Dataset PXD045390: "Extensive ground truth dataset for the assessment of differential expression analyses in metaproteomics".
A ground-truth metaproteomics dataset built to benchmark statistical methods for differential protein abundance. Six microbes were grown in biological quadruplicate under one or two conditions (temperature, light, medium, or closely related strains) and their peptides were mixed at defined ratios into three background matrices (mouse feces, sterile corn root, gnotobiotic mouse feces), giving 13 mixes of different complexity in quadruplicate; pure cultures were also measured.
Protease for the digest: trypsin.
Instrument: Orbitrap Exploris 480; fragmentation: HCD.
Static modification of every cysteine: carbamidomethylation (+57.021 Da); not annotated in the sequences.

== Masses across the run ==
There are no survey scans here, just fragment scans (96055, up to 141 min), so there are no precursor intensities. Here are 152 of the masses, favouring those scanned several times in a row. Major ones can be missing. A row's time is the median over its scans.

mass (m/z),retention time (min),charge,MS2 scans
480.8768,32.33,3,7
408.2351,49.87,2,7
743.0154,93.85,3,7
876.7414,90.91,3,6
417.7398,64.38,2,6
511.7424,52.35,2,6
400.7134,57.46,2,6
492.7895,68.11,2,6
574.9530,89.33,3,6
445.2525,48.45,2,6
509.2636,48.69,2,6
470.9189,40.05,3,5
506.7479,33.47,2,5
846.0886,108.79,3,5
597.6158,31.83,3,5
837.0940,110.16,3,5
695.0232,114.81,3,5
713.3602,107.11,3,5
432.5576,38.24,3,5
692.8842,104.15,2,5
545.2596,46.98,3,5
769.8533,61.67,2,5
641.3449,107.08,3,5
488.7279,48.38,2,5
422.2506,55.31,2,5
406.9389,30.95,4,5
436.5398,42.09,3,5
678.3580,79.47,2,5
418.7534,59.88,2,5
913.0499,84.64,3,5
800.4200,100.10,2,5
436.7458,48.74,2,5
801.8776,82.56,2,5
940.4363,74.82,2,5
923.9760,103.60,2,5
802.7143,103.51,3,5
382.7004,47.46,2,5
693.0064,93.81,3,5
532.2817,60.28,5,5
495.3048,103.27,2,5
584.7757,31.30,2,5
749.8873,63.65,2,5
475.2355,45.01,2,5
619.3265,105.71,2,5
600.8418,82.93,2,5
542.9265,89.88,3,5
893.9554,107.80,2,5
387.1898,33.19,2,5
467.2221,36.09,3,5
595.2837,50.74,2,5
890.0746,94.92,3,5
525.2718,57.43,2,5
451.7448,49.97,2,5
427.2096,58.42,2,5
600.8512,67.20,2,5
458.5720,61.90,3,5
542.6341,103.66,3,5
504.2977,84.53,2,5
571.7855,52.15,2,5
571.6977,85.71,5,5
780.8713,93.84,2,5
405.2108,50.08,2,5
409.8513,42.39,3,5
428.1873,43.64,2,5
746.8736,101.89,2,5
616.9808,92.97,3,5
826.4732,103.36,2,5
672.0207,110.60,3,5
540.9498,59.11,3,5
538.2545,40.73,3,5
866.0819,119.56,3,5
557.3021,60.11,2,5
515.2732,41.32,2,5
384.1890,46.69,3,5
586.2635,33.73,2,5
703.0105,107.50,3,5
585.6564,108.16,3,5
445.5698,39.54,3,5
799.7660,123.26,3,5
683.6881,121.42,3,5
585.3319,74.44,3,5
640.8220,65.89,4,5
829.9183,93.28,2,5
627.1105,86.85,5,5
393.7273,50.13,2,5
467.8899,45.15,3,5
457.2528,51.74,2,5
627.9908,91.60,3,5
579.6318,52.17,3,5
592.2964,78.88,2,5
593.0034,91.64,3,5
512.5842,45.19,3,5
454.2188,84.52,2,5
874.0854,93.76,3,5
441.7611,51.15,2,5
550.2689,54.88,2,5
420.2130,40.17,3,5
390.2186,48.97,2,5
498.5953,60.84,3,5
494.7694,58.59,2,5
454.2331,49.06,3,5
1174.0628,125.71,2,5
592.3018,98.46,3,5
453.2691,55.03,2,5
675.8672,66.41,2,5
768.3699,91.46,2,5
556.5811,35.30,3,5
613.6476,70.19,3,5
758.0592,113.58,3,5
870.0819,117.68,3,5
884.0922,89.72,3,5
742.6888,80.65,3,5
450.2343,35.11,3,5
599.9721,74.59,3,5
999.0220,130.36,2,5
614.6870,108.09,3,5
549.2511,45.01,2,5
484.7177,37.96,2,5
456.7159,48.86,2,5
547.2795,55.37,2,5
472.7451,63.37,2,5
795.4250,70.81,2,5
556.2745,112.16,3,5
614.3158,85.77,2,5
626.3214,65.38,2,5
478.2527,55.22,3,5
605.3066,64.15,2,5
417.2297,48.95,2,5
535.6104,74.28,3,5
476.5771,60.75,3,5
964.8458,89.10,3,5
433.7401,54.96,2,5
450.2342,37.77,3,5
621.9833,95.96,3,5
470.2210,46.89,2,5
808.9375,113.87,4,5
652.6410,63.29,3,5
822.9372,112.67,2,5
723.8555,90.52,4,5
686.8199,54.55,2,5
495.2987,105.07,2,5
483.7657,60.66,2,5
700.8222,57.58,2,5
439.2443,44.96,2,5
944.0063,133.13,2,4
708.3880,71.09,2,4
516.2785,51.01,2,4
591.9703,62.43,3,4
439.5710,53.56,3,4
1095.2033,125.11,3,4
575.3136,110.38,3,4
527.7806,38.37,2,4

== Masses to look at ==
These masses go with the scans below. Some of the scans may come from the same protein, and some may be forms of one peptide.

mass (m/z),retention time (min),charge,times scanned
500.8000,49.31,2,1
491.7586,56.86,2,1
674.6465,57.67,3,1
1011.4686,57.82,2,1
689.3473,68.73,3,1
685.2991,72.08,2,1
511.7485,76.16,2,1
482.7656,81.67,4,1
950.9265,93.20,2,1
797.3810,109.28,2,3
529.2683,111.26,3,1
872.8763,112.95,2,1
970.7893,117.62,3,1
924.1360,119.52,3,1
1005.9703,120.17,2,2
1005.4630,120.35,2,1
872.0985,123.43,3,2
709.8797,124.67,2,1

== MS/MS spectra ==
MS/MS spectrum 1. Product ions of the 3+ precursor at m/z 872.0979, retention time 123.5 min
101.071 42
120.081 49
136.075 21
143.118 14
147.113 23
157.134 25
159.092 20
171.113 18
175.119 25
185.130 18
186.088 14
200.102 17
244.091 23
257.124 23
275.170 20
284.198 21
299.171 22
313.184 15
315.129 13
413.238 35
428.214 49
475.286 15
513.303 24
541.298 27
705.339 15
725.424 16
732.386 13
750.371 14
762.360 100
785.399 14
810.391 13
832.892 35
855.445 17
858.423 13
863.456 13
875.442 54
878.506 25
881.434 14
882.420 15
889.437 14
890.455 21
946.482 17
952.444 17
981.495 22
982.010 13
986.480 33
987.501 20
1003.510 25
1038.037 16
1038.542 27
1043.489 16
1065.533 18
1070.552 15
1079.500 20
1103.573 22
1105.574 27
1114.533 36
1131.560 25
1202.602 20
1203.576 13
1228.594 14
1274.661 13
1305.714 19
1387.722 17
Top hit: GLLESGDLEEALNAAQQIGDDSLQK
Posterior probability: 0.99
From: Transmembrane protease protein (RL3416, Q1MDS3, Rhizobium johnstonii)
Fragment annotation:
y7 762.360
y8 875.442
imm(Q) 101.071
b11 1114.533
b4 413.238
y9-NH3 986.480
y9 1003.510
y10 1131.560
int NAA 257.124
y1 147.113
int ALN 299.171
b3 284.198
y2 275.170
y11 1202.602
b2 171.113
b10 1043.489
y6 705.339
y4 475.286
a2 143.118
b8 785.399
y8-NH3 858.423
Probably mixed in: ALQDIIAILGM(+15.99)DELSEDDKIAVAR, charge 3, m/z 872.46; its peaks: y1 175.119, b2 185.130, b3 313.184, b4 428.214, b5 541.298, y10 1103.573

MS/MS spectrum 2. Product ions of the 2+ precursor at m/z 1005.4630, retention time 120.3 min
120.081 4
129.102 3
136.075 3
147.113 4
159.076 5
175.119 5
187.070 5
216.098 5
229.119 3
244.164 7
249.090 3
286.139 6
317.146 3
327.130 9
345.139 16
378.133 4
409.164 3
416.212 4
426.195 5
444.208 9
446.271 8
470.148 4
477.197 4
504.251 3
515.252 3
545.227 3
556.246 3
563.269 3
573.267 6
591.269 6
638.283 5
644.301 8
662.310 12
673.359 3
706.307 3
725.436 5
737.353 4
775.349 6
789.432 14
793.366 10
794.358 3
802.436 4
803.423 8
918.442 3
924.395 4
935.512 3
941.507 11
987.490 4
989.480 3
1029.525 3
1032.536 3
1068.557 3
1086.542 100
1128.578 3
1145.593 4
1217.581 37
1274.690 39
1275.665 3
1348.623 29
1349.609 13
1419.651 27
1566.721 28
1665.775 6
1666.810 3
Top hit: SAGEVFAMMPADELDALSR
Posterior probability: 0.99
From: DUF1285 domain-containing protein (RL3498, Q1MDJ1, Rhizobium johnstonii)
Fragment annotation:
y10 1086.542
y11 1217.581
y12 1348.623
y14 1566.721
y13 1419.651
b4 345.139
b7 662.310
b8 793.366
b4-H2O 327.130
b5 444.208
y4 446.271
b7-H2O 644.301
y7 803.423
int GEV 286.139
y15 1665.775
b8-H2O 775.349
b6-H2O 573.267
b6 591.269
int GE 187.070
b2 159.076
b5-H2O 426.195
b3 216.098
y1 175.119
imm(F) 120.081
b9 924.395
a5 416.212
y9 989.480
a4 317.146
int EV 229.119
y8 918.442
Probably mixed in: LFTM(+15.99)EVPEIYDGIIQVK, charge 2, m/z 1006.03; its peaks: y1 147.113, b5 638.283, b6 737.353, y8 935.512, y11 1274.690

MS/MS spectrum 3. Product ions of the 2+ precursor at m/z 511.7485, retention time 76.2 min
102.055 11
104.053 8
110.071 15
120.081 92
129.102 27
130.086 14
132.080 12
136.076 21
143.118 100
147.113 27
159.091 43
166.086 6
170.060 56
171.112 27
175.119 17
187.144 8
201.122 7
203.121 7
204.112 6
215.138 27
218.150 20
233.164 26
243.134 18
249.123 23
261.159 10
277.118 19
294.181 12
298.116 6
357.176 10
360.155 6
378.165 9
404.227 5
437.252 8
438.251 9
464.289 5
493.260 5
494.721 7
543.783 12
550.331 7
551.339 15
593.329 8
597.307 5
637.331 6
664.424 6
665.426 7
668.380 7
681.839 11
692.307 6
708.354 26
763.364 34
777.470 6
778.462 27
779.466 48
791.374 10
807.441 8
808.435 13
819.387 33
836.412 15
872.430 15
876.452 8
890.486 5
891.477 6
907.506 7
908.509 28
Top hit: WQDEGLFK
Posterior probability: 0.99
From: sn-glycerol-3-phosphate-binding periplasmic protein UgpB (pRL120011, Q1M592, Rhizobium johnstonii)
Fragment annotation:
imm(F) 120.081
imm(W) 159.091
y7-NH3 819.387
y1 147.113
y1-H2O 129.102
y6 708.354
y7 836.412
y1-NH3 130.086
y2 294.181
imm(E) 102.055
y5 593.329
b2-NH3 298.116
y4 464.289

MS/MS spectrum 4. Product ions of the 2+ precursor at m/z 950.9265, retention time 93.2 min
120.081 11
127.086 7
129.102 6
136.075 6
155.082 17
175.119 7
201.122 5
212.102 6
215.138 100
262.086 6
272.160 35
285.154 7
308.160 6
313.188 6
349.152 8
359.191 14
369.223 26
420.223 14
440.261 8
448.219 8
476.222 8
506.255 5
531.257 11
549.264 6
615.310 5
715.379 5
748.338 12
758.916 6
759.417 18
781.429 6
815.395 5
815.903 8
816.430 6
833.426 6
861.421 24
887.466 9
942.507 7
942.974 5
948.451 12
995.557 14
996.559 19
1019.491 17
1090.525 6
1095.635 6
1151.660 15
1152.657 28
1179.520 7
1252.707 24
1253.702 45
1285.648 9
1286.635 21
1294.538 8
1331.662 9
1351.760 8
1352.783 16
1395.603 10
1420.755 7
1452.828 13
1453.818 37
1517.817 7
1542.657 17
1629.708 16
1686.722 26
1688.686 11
Top hit: RGFDSGQLSACDTFSGPV
Posterior probability: 0.99
From: Transmembrane protease protein (RL3416, Q1MDS3, Rhizobium johnstonii)
Fragment annotation:
y2 215.138
y3 272.160
b16 1686.722
b8 861.421
b10 1019.491
b14 1542.657
b15 1629.708
y4 359.191
b9 948.451
b7 748.338
imm(F) 120.081
b13 1395.603
b12 1294.538
b4 476.222
b11 1179.520
a8 833.426
y5 506.255
Probably mixed in: YGAGVTVTGVTIQNVAPPR, charge 2, m/z 950.52; its peaks: y1 175.119, b4 349.152, y3 369.223, y4 440.261, b5 448.219, b6 549.264, y7 781.429, y9 995.557, y12 1252.707, y13 1351.760

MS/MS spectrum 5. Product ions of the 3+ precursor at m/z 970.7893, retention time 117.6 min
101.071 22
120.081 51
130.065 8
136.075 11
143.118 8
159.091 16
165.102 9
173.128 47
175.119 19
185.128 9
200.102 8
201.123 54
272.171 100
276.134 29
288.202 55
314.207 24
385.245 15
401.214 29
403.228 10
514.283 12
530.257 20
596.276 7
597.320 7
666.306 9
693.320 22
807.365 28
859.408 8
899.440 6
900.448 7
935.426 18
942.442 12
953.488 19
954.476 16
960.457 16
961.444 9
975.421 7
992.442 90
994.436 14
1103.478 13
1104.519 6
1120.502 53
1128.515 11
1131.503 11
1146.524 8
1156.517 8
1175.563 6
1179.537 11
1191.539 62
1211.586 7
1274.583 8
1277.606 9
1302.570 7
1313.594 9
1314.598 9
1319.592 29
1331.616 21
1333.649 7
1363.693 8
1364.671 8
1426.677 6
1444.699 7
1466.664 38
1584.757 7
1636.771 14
Top hit: TVLAETEDTWQGIFQAQGQNYEEPR
Posterior probability: 0.99
From: Transmembrane protease protein (RL3416, Q1MDS3, Rhizobium johnstonii)
Fragment annotation:
y2 272.171
y8 992.442
y10 1191.539
b2 201.123
y9 1120.502
imm(F) 120.081
a2 173.128
y12 1466.664
y11 1319.592
int FQ 276.134
y3 401.214
y6 807.365
b3 314.207
imm(Q) 101.071
y5 693.320
b12 1331.616
y4 530.257
y1 175.119
y7 935.426
b9 960.457
imm(W) 159.091
b4 385.245
y14 1636.771
y9-NH3 1103.478
b5 514.283
b9-H2O 942.442
b10-H2O 1128.515
imm(Y) 136.075
int LA 185.128
b12-NH3 1314.598
b12-H2O 1313.594
int QA 200.102
b8 859.408
b10 1146.524
b11 1274.583
y11-NH3 1302.570
y10++ 596.276
y8-NH3 975.421
b13 1444.699
b6-H2O 597.320
b13-H2O 1426.677

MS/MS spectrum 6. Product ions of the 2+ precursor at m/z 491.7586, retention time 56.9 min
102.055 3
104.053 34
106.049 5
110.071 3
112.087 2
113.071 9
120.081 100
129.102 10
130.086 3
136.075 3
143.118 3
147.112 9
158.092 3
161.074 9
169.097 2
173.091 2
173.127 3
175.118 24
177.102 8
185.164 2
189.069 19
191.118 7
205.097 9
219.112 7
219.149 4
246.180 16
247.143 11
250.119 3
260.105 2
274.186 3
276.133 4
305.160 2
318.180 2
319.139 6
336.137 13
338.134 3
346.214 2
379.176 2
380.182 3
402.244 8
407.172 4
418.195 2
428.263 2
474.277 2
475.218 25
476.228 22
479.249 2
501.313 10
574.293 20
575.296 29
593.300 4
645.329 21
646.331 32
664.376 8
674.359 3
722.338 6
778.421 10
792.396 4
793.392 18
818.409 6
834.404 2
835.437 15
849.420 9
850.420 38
Top hit: FGNYVQVR
Posterior probability: 0.99
From: sn-glycerol-3-phosphate-binding periplasmic protein UgpB (pRL120011, Q1M592, Rhizobium johnstonii)
Fragment annotation:
imm(F) 120.081
y1 175.118
y7 835.437
y4 501.313
y6 778.421
b2 205.097
y5 664.376
a2 177.102
y3 402.244
y7-NH3 818.409
b3 319.139
imm(Y) 136.075
y1-NH3 158.092
y2 274.186
imm(R-NH3) 112.087
Probably mixed in: MGFAVGNER, charge 2, m/z 490.73; its peaks: b2 189.069, b3 336.137, b4 407.172, y5 574.293, y6 645.329, y7 792.396, y8 849.420

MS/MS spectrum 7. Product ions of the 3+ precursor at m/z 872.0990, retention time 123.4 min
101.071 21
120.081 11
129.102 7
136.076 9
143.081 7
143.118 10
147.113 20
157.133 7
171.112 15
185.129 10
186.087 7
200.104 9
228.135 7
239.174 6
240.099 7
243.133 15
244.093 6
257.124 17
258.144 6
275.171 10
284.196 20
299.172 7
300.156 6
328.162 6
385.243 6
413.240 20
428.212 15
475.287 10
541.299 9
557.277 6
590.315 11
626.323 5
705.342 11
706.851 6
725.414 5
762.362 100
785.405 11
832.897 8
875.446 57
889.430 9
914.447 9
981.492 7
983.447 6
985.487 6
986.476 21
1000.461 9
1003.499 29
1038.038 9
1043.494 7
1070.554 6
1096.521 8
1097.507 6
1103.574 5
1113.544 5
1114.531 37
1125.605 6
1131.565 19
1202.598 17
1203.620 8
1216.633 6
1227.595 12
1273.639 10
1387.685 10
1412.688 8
The same precursor as scan 1 and at about the same time. Recurring here: that scan's y2, y4, y6, y7, y8, y9, y10 and y11.
Top hit: GLLESGDLEEALNAAQQIGDDSLQK
Posterior probability: 0.99
From: Transmembrane protease protein (RL3416, Q1MDS3, Rhizobium johnstonii)
Fragment annotation:
y7 762.362
y8 875.446
b11 1114.531
y9 1003.499
imm(Q) 101.071
y9-NH3 986.476
y1 147.113
b3 284.196
b4 413.240
y10 1131.565
y11 1202.598
int QQ 257.124
int LE 243.133
b2 171.112
int EALN 428.212
y5 590.315
y6 705.342
b8 785.405
a2 143.118
y4 475.287
y13 1387.685
int AL 185.129
y12 1273.639
y2 275.171
int AQ 200.104
b9 914.447
b11-H2O 1096.521
b14 1412.688
int ALN 299.172
b10 1043.494
int NA 186.087
int AL-CO 157.133
y1-H2O 129.102
int LN 228.135
int AA 143.081
y9-H2O 985.487
y10-H2O++ 557.277
int AQQ 328.162
a4 385.243
y2-NH3 258.144
y10-H2O 1113.544

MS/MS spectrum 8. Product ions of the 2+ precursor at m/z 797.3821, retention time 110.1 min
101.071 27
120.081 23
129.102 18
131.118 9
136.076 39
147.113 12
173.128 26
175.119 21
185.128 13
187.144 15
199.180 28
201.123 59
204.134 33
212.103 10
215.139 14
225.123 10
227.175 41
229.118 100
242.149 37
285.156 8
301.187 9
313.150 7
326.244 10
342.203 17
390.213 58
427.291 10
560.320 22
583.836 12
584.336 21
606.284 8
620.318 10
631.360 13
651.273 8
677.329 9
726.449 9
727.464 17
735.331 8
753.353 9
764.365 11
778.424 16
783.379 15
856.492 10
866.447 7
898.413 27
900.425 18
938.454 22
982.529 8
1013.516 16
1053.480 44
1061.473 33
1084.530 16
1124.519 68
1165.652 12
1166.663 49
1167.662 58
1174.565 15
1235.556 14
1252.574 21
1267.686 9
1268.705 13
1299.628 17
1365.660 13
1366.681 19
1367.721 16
Top hit: VELQADCFAGIWGK
Posterior probability: 0.90
From: Transmembrane protease protein (RL3416, Q1MDS3, Rhizobium johnstonii)
Fragment annotation:
b2 229.118
y10 1124.519
a2 201.123
y3 390.213
y9 1053.480
int AGI 242.149
y2 204.134
imm(Q) 101.071
imm(F) 120.081
y8 938.454
y5 560.320
y11 1252.574
y1-H2O 129.102
b3 342.203
y7 778.424
y11-NH3 1235.556
y6 631.360
y12 1365.660
y1 147.113
Probably mixed in: LLVTPNVEPEVIIR, charge 2, m/z 796.48; its peaks: y1 175.119, b2 227.175, b3 326.244, b4 427.291, y6 726.449, y10 1165.652

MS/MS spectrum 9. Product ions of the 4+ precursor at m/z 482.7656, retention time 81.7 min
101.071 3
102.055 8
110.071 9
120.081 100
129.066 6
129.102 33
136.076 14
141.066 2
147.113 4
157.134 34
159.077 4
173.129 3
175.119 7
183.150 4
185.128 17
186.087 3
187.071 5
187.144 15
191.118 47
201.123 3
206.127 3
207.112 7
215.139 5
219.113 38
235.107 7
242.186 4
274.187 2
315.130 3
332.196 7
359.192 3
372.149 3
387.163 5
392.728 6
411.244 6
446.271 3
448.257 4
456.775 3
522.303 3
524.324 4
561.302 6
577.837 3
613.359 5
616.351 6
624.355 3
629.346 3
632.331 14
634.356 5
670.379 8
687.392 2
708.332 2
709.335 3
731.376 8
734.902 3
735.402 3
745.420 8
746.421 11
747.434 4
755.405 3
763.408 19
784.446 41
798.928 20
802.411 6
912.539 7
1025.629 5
Top hit: FAIAGENAELKPYLHVR
Posterior probability: 0.99
From: DUF1285 domain-containing protein (RL3498, Q1MDJ1, Rhizobium johnstonii)
Fragment annotation:
imm(F) 120.081
a2 191.118
y6 784.446
b2 219.113
int AI-CO 157.134
y14++ 798.928
y13++ 763.408
int AI 185.128
imm(Y) 136.076
imm(H) 110.071
imm(E) 102.055
y11++ 670.379
b3 332.196
y1 175.119
y7 912.539
y3 411.244
int AG 129.066
y6++ 392.728
int GE 187.071
y10++ 613.359
y8 1025.629
int LK 242.186
int GE-CO 159.077
y7-NH3++ 448.257
y4 524.324
int AGEN 372.149
int NA 186.087
int AG-CO 101.071
y7++ 456.775
y3++ 206.127
y12++ iso1 735.402
int ENA 315.130
y9++ 577.837
y12++ 734.902
y5 687.392
y2 274.187

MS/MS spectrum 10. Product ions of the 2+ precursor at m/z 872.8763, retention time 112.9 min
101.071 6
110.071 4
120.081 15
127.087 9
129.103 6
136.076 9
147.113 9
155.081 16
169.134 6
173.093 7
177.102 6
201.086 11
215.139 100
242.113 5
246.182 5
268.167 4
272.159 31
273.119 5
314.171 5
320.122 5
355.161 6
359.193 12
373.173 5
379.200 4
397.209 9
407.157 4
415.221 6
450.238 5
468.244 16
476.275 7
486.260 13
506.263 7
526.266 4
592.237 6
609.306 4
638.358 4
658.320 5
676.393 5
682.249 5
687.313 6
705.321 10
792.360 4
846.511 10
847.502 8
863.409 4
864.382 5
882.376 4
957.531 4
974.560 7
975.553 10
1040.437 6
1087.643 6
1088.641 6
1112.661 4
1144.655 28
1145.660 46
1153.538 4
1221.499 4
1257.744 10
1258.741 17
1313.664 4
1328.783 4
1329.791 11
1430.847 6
Compared with scan 4, the neutral mass is about 156.10 Da lighter. Recurring here: that scan's y2, y3, y4 and y5. Shifted by that mass: that scan's b4 to 320.122 (b3 here), b7 to 592.237 (b6 here), b8 to 705.321 (b7 here), b9 to 792.360 (b8 here).
Top hit: GFDSGQLSACDTFSGPV
Posterior probability: 0.99
From: Transmembrane protease protein (RL3416, Q1MDS3, Rhizobium johnstonii)
Fragment annotation:
y2 215.139
y3 272.159
imm(F) 120.081
y4 359.193
b7 705.321
y5 506.263
b6 592.237
b7-H2O 687.313
a2 177.102
imm(Q) 101.071
y10 1040.437
int SGQ 273.119
int SGP 242.113
b3 320.122
b8 792.360
y8 882.376
b4 407.157
y11 1153.538
b12-H2O 1221.499
Probably mixed in: EALTAIGIQGLTVTEVK, charge 2, m/z 872.00; its peaks: y1 147.113, b2 201.086, y2 246.182, b3 314.171, b4 415.221, y4 476.275, b5 486.260, y6 676.393, y9 974.560, y10 1087.643, y11 1144.655, y12 1257.744, y13 1328.783

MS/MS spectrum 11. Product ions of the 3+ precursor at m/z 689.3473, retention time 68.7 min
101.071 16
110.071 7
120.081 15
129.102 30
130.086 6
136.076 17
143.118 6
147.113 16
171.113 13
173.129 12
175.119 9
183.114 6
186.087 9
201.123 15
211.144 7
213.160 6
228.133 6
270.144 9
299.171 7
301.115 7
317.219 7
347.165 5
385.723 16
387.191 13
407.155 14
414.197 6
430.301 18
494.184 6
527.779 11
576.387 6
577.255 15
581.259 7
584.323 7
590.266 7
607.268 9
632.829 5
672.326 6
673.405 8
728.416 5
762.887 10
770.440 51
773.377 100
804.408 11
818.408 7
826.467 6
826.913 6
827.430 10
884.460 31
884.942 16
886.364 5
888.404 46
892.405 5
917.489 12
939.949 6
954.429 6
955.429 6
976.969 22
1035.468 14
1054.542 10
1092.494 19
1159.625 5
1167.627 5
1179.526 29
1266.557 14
Top hit: LGQDQGYYEKNPGADIGIK
Posterior probability: 0.99
From: sn-glycerol-3-phosphate-binding periplasmic protein UgpB (pRL120011, Q1M592, Rhizobium johnstonii)
Fragment annotation:
y8 770.440
y1-H2O 129.102
y18++ 976.969
y4 430.301
imm(Y) 136.076
y1 147.113
y8++ 385.723
imm(Q) 101.071
b2 171.113
y14++ 762.887
y3 317.219
y15-NH3++ 818.408
int GQD 301.115
b3 299.171
b4 414.197
y17-NH3++ 939.949
y15++ 826.913
y1-NH3 130.086
a2 143.118
Probably mixed in: LSSGFDPVTEGDR, charge 2, m/z 690.32; its peaks: y1 175.119, b2 201.123, y3 347.165, y5 577.255, b6 607.268, y7 773.377, y8 888.404, y9 1035.468, y10 1092.494, y11 1179.526, y12 1266.557

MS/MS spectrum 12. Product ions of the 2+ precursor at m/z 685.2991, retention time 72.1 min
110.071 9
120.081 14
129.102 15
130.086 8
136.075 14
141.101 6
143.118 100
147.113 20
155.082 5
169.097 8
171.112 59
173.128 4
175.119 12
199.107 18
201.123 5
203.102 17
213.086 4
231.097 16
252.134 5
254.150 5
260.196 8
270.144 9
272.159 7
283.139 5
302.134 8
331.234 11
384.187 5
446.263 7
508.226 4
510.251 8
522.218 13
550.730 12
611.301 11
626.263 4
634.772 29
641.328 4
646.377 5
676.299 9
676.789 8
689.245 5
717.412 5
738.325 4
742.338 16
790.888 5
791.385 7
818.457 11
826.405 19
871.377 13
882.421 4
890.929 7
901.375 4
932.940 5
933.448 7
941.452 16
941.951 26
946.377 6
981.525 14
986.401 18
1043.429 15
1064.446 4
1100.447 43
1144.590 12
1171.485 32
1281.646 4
Top hit: TPANDEMTGFMR
Posterior probability: 0.99
From: Transmembrane protease protein (RL3416, Q1MDS3, Rhizobium johnstonii)
Fragment annotation:
a2 171.112
y9 1100.447
y10 1171.485
y11++ 634.772
y8 986.401
b2 199.107
y6 742.338
imm(F) 120.081
y7 871.377
y1 175.119
y9++ 550.730
y5 611.301
b3 270.144
precursor-NH3++ 676.789
int PA 169.097
y4 510.251
int PA-CO 141.101
b3-H2O 252.134
b4 384.187
int PAN 283.139
y11-NH3++ 626.263
Probably mixed in: AVTEAANNHYYTASIDALK, charge 3, m/z 684.67; its peaks: y1 147.113, y2 260.196, b3 272.159, y3 331.234, y4 446.263, y6 646.377, y7 717.412, y8 818.457, y9 981.525, y10 1144.590, y11 1281.646

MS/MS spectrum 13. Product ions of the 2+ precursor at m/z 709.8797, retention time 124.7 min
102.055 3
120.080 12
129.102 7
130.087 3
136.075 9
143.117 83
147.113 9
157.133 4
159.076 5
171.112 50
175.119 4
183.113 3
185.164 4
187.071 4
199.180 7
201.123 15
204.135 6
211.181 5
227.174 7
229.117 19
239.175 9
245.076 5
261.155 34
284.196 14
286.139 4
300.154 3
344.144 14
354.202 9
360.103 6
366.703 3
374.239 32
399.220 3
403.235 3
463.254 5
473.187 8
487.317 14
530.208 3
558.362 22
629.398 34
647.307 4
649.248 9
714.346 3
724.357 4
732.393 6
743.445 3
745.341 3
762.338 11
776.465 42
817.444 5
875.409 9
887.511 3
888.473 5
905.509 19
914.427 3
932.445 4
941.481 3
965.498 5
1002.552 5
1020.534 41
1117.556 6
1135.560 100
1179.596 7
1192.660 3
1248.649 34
Top hit: GIIDDEFAALLGGK
Posterior probability: 0.99
From: sn-glycerol-3-phosphate-binding periplasmic protein UgpB (pRL120011, Q1M592, Rhizobium johnstonii)
Fragment annotation:
y11 1135.560
a2 143.117
b2 171.112
y8 776.465
y10 1020.534
y7 629.398
y3 261.155
y12 1248.649
y4 374.239
y6 558.362
y9 905.509
int ID 229.117
int ID-CO 201.123
b3 284.196
int IDD 344.144
imm(F) 120.080
y1 147.113
int IDDE 473.187
y1-H2O 129.102
int II-CO 199.180
int II 227.174
int DDE 360.103
y2 204.135
y11-H2O 1117.556
y9-NH3 888.473
int DE 245.076
y1-NH3 130.087
imm(E) 102.055
b4 399.220
b9-H2O 914.427
int FAAL 403.235

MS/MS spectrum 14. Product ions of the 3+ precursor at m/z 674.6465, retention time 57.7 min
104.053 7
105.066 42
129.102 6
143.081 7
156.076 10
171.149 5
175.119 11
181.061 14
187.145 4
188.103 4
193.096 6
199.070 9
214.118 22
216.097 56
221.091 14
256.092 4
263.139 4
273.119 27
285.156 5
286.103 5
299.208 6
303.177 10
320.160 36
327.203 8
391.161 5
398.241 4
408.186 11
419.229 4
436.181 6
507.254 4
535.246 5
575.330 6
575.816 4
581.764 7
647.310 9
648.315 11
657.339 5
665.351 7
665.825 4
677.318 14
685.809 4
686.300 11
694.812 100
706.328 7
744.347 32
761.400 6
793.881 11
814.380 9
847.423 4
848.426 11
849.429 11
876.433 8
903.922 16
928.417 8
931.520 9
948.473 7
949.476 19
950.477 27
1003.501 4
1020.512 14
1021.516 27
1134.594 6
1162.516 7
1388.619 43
Top hit: SQGYVVPESFNHGTSEQR
Posterior probability: 0.99
From: Transmembrane protease protein (RL3416, Q1MDS3, Rhizobium johnstonii)
Fragment annotation:
y12++ 694.812
b2 216.097
y12 1388.619
int GYV 320.160
y13++ 744.347
b3 273.119
y16++ 903.922
y6 677.318
int GY 221.091
y1 175.119
y12-NH3++ 686.300
y14++ 793.881
a4 408.186
y2 303.177
y7 814.380
b2-NH3 199.070
y8 928.417
y10++ 581.764
y10 1162.516
b4 436.181
int GY-CO 193.096
b5 535.246
a2 188.103
int YV 263.139
a5 507.254
y12-H2O++ 685.809
int GYVV 419.229
b3-NH3 256.092

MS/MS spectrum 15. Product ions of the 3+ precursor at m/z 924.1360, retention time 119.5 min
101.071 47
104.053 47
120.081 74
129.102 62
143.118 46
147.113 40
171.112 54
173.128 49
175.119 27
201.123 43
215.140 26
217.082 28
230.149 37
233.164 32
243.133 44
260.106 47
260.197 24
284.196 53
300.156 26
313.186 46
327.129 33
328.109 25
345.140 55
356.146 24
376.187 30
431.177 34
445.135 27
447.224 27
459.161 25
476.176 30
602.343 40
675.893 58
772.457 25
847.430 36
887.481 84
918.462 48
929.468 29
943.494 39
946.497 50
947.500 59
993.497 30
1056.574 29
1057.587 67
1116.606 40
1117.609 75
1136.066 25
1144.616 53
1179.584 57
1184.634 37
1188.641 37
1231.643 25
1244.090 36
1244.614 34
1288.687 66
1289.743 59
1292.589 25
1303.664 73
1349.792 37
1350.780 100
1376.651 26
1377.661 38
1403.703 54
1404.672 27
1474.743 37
Relative to scan 7, this peptide measures about 156.11 Da heavier. Recurring here: that scan's b2 and b3. Moved by the same mass: scan 7's y7 to 918.462 (y8 here).
Top hit: GLLESGDLEEALNAAQQIGDDSLQKR
Posterior probability: 0.90
From: Transmembrane protease protein (RL3416, Q1MDS3, Rhizobium johnstonii)
Fragment annotation:
y22++ 1179.584
b2 171.112
b3 284.196
y8 918.462
imm(Q) 101.071
a2 143.118
y23++ 1244.090
y18++ 993.497
y1 175.119
y21++ 1136.066
Probably mixed in: TKPSMVLADIQLADGSSGIDAVNDILK, charge 3, m/z 924.49; its peaks: y1 147.113, b2 230.149, y2 260.197, y7 772.457, y8 887.481, b9 943.494, b10 1056.574, y10 1057.587, y11 1144.616, b11 1184.634, y12 1231.643, y14 1403.703, y15 1474.743

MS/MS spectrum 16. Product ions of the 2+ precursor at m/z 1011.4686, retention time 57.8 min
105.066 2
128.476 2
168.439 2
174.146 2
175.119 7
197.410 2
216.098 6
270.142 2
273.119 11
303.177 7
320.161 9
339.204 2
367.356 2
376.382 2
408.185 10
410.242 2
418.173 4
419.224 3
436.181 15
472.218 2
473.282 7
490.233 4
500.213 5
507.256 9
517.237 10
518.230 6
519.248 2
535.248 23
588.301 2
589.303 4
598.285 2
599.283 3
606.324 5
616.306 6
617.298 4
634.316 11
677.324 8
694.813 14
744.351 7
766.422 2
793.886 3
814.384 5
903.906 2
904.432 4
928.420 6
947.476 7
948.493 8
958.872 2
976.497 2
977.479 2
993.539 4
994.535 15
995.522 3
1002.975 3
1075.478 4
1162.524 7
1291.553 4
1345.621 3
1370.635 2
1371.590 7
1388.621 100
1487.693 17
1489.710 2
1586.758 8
Same neutral mass as scan 14, at another charge and at about the same time. The peaks in common include that scan's y7, y8, y10, y12, y12++, y13++, y14++ and y16++.
Top hit: SQGYVVPESFNHGTSEQR
Posterior probability: 0.99
From: Transmembrane protease protein (RL3416, Q1MDS3, Rhizobium johnstonii)
Fragment annotation:
y12 1388.621
b5 535.248
y13 1487.693
b4 436.181
y12++ 694.813
b3 273.119
b6 634.316
a4 408.185
b5-H2O 517.237
int GYV 320.161
a5 507.256
y6 677.324
y14 1586.758
y13++ 744.351
y10 1162.524
y2 303.177
y12-NH3 1371.590
y1 175.119
b6-H2O 616.306
b2 216.098
b5-NH3 518.230
y8 928.420
a6 606.324
y7 814.384
b6-NH3 617.298
b4-H2O 418.173
y9 1075.478
y11 1291.553
precursor-NH3++ 1002.975
b12 1345.621
y14++ 793.886
y12-H2O 1370.635
y4 519.248
y16++ 903.906

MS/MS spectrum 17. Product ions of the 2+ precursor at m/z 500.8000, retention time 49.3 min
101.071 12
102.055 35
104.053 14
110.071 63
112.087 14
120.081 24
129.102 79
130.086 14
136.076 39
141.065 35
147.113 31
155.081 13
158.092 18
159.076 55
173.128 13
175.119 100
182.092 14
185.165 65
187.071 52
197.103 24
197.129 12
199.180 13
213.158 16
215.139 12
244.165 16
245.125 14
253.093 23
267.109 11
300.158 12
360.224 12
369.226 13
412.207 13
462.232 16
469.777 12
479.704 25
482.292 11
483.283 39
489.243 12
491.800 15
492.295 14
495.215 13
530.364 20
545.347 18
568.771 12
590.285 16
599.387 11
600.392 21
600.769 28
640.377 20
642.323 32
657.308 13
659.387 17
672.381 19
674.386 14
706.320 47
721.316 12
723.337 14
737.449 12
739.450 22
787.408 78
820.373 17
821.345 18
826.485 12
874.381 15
Top hit: GRLEALVSR
Posterior probability: 0.99
From: DUF1285 domain-containing protein (RL3498, Q1MDJ1, Rhizobium johnstonii)
Fragment annotation:
y1 175.119
imm(E) 102.055
b2-NH3 197.103
b7 739.450
b6 640.377
y5 545.347
y1-NH3 158.092
precursor-H2O++ 491.800
y2-NH3 245.125
y6 674.386
imm(R-NH3) 112.087
precursor-NH3++ 492.295
b8 826.485
Probably mixed in: GEILEHDPM(+15.99)ASER, charge 3, m/z 500.56; its peaks: b2 187.071, b3 300.158, y4 462.232, y6 706.320, y7 821.345

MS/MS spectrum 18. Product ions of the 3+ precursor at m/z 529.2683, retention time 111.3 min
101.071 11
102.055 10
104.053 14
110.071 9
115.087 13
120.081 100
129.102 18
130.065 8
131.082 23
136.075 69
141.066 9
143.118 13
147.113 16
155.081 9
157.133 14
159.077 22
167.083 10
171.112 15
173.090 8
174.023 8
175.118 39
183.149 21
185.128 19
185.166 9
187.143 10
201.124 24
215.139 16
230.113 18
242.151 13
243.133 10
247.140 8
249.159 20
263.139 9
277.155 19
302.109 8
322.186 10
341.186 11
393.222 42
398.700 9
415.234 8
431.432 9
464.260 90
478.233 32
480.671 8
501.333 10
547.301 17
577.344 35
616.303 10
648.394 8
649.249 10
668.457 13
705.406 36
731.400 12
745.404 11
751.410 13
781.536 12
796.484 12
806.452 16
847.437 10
Top hit: GTYDETLTGAIAAFR
Posterior probability: 0.99
From: sn-glycerol-3-phosphate-binding periplasmic protein UgpB (pRL120011, Q1M592, Rhizobium johnstonii)
Fragment annotation:
imm(F) 120.081
y4 464.260
imm(Y) 136.075
y3 393.222
y1 175.118
y7 705.406
y5 577.344
a2 131.082
b2 159.077
int AI 185.128
int TGA 230.113
y8 806.452
int TL 215.139
int AI-CO 157.133
int GAI 242.151
imm(E) 102.055
int TL-CO 187.143
b6-H2O 649.249
y2 322.186
b2-H2O 141.066

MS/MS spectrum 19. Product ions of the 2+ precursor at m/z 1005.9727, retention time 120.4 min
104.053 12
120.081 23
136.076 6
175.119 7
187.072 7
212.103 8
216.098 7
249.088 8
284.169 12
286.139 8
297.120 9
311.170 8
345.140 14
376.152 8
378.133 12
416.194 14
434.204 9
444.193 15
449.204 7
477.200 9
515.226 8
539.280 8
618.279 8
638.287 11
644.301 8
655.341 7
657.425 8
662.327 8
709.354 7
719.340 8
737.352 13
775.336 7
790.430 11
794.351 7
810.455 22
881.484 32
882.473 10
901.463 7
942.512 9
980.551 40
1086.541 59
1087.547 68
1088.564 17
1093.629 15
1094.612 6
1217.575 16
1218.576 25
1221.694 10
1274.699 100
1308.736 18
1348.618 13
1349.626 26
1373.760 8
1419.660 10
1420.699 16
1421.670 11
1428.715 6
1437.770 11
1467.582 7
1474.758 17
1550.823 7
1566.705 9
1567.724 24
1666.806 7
Top hit: SAGEVFAMMPADELDALSR isolated at M+1
Posterior probability: 0.90
From: DUF1285 domain-containing protein (RL3498, Q1MDJ1, Rhizobium johnstonii)
Fragment annotation:
y10 iso1 1087.547
y10 1086.541
y12 iso1 1349.626
y11 iso1 1218.576
imm(F) 120.081
y11 1217.575
b4 345.140
y12 1348.618
imm(M) 104.053
y13 1419.660
int GEV 286.139
b7-H2O 644.301
b8-H2O 775.336
b3 216.098
y1 175.119

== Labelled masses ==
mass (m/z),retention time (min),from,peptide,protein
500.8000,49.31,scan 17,GRLEALVSR,DUF1285 domain-containing protein (Q1MDJ1)
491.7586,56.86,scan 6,FGNYVQVR,sn-glycerol-3-phosphate-binding periplasmic protein UgpB (Q1M592)
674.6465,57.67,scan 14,SQGYVVPESFNHGTSEQR,Transmembrane protease protein (Q1MDS3)
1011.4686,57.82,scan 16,SQGYVVPESFNHGTSEQR,Transmembrane protease protein (Q1MDS3)
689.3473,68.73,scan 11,LGQDQGYYEKNPGADIGIK,sn-glycerol-3-phosphate-binding periplasmic protein UgpB (Q1M592)
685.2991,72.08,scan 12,TPANDEMTGFMR,Transmembrane protease protein (Q1MDS3)
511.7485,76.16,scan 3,WQDEGLFK,sn-glycerol-3-phosphate-binding periplasmic protein UgpB (Q1M592)
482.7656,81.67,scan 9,FAIAGENAELKPYLHVR,DUF1285 domain-containing protein (Q1MDJ1)
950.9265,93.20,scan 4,RGFDSGQLSACDTFSGPV,Transmembrane protease protein (Q1MDS3)
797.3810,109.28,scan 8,VELQADCFAGIWGK,Transmembrane protease protein (Q1MDS3)
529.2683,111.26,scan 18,GTYDETLTGAIAAFR,sn-glycerol-3-phosphate-binding periplasmic protein UgpB (Q1M592)
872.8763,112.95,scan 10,GFDSGQLSACDTFSGPV,Transmembrane protease protein (Q1MDS3)
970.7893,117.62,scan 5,TVLAETEDTWQGIFQAQGQNYEEPR,Transmembrane protease protein (Q1MDS3)
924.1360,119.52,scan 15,GLLESGDLEEALNAAQQIGDDSLQKR,Transmembrane protease protein (Q1MDS3)
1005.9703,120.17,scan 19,SAGEVFAMMPADELDALSR isolated at M+1,DUF1285 domain-containing protein (Q1MDJ1)
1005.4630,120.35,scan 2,SAGEVFAMMPADELDALSR,DUF1285 domain-containing protein (Q1MDJ1)
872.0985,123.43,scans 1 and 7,GLLESGDLEEALNAAQQIGDDSLQK,Transmembrane protease protein (Q1MDS3)
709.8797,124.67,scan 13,GIIDDEFAALLGGK,sn-glycerol-3-phosphate-binding periplasmic protein UgpB (Q1M592)

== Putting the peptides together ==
- Scans 1, 4, 5, 7, 8, 10, 12, 14, 15 and 16: 8 peptides of Transmembrane protease protein (RL3416, Q1MDS3, Rhizobium johnstonii). These scans cover residues 92-128, 221-234, 240-283 and 289-306 of its 306 residues.
- Scans 2, 9, 17 and 19: 3 peptides of DUF1285 domain-containing protein (RL3498, Q1MDJ1, Rhizobium johnstonii). These scans cover residues 139-164 and 189-207 of its 207 residues.
- Scans 3, 6, 11, 13 and 18: 5 peptides of sn-glycerol-3-phosphate-binding periplasmic protein UgpB (pRL120011, Q1M592, Rhizobium johnstonii). These scans cover residues 72-86, 250-257, 369-387 and 403-424 of its 449 residues.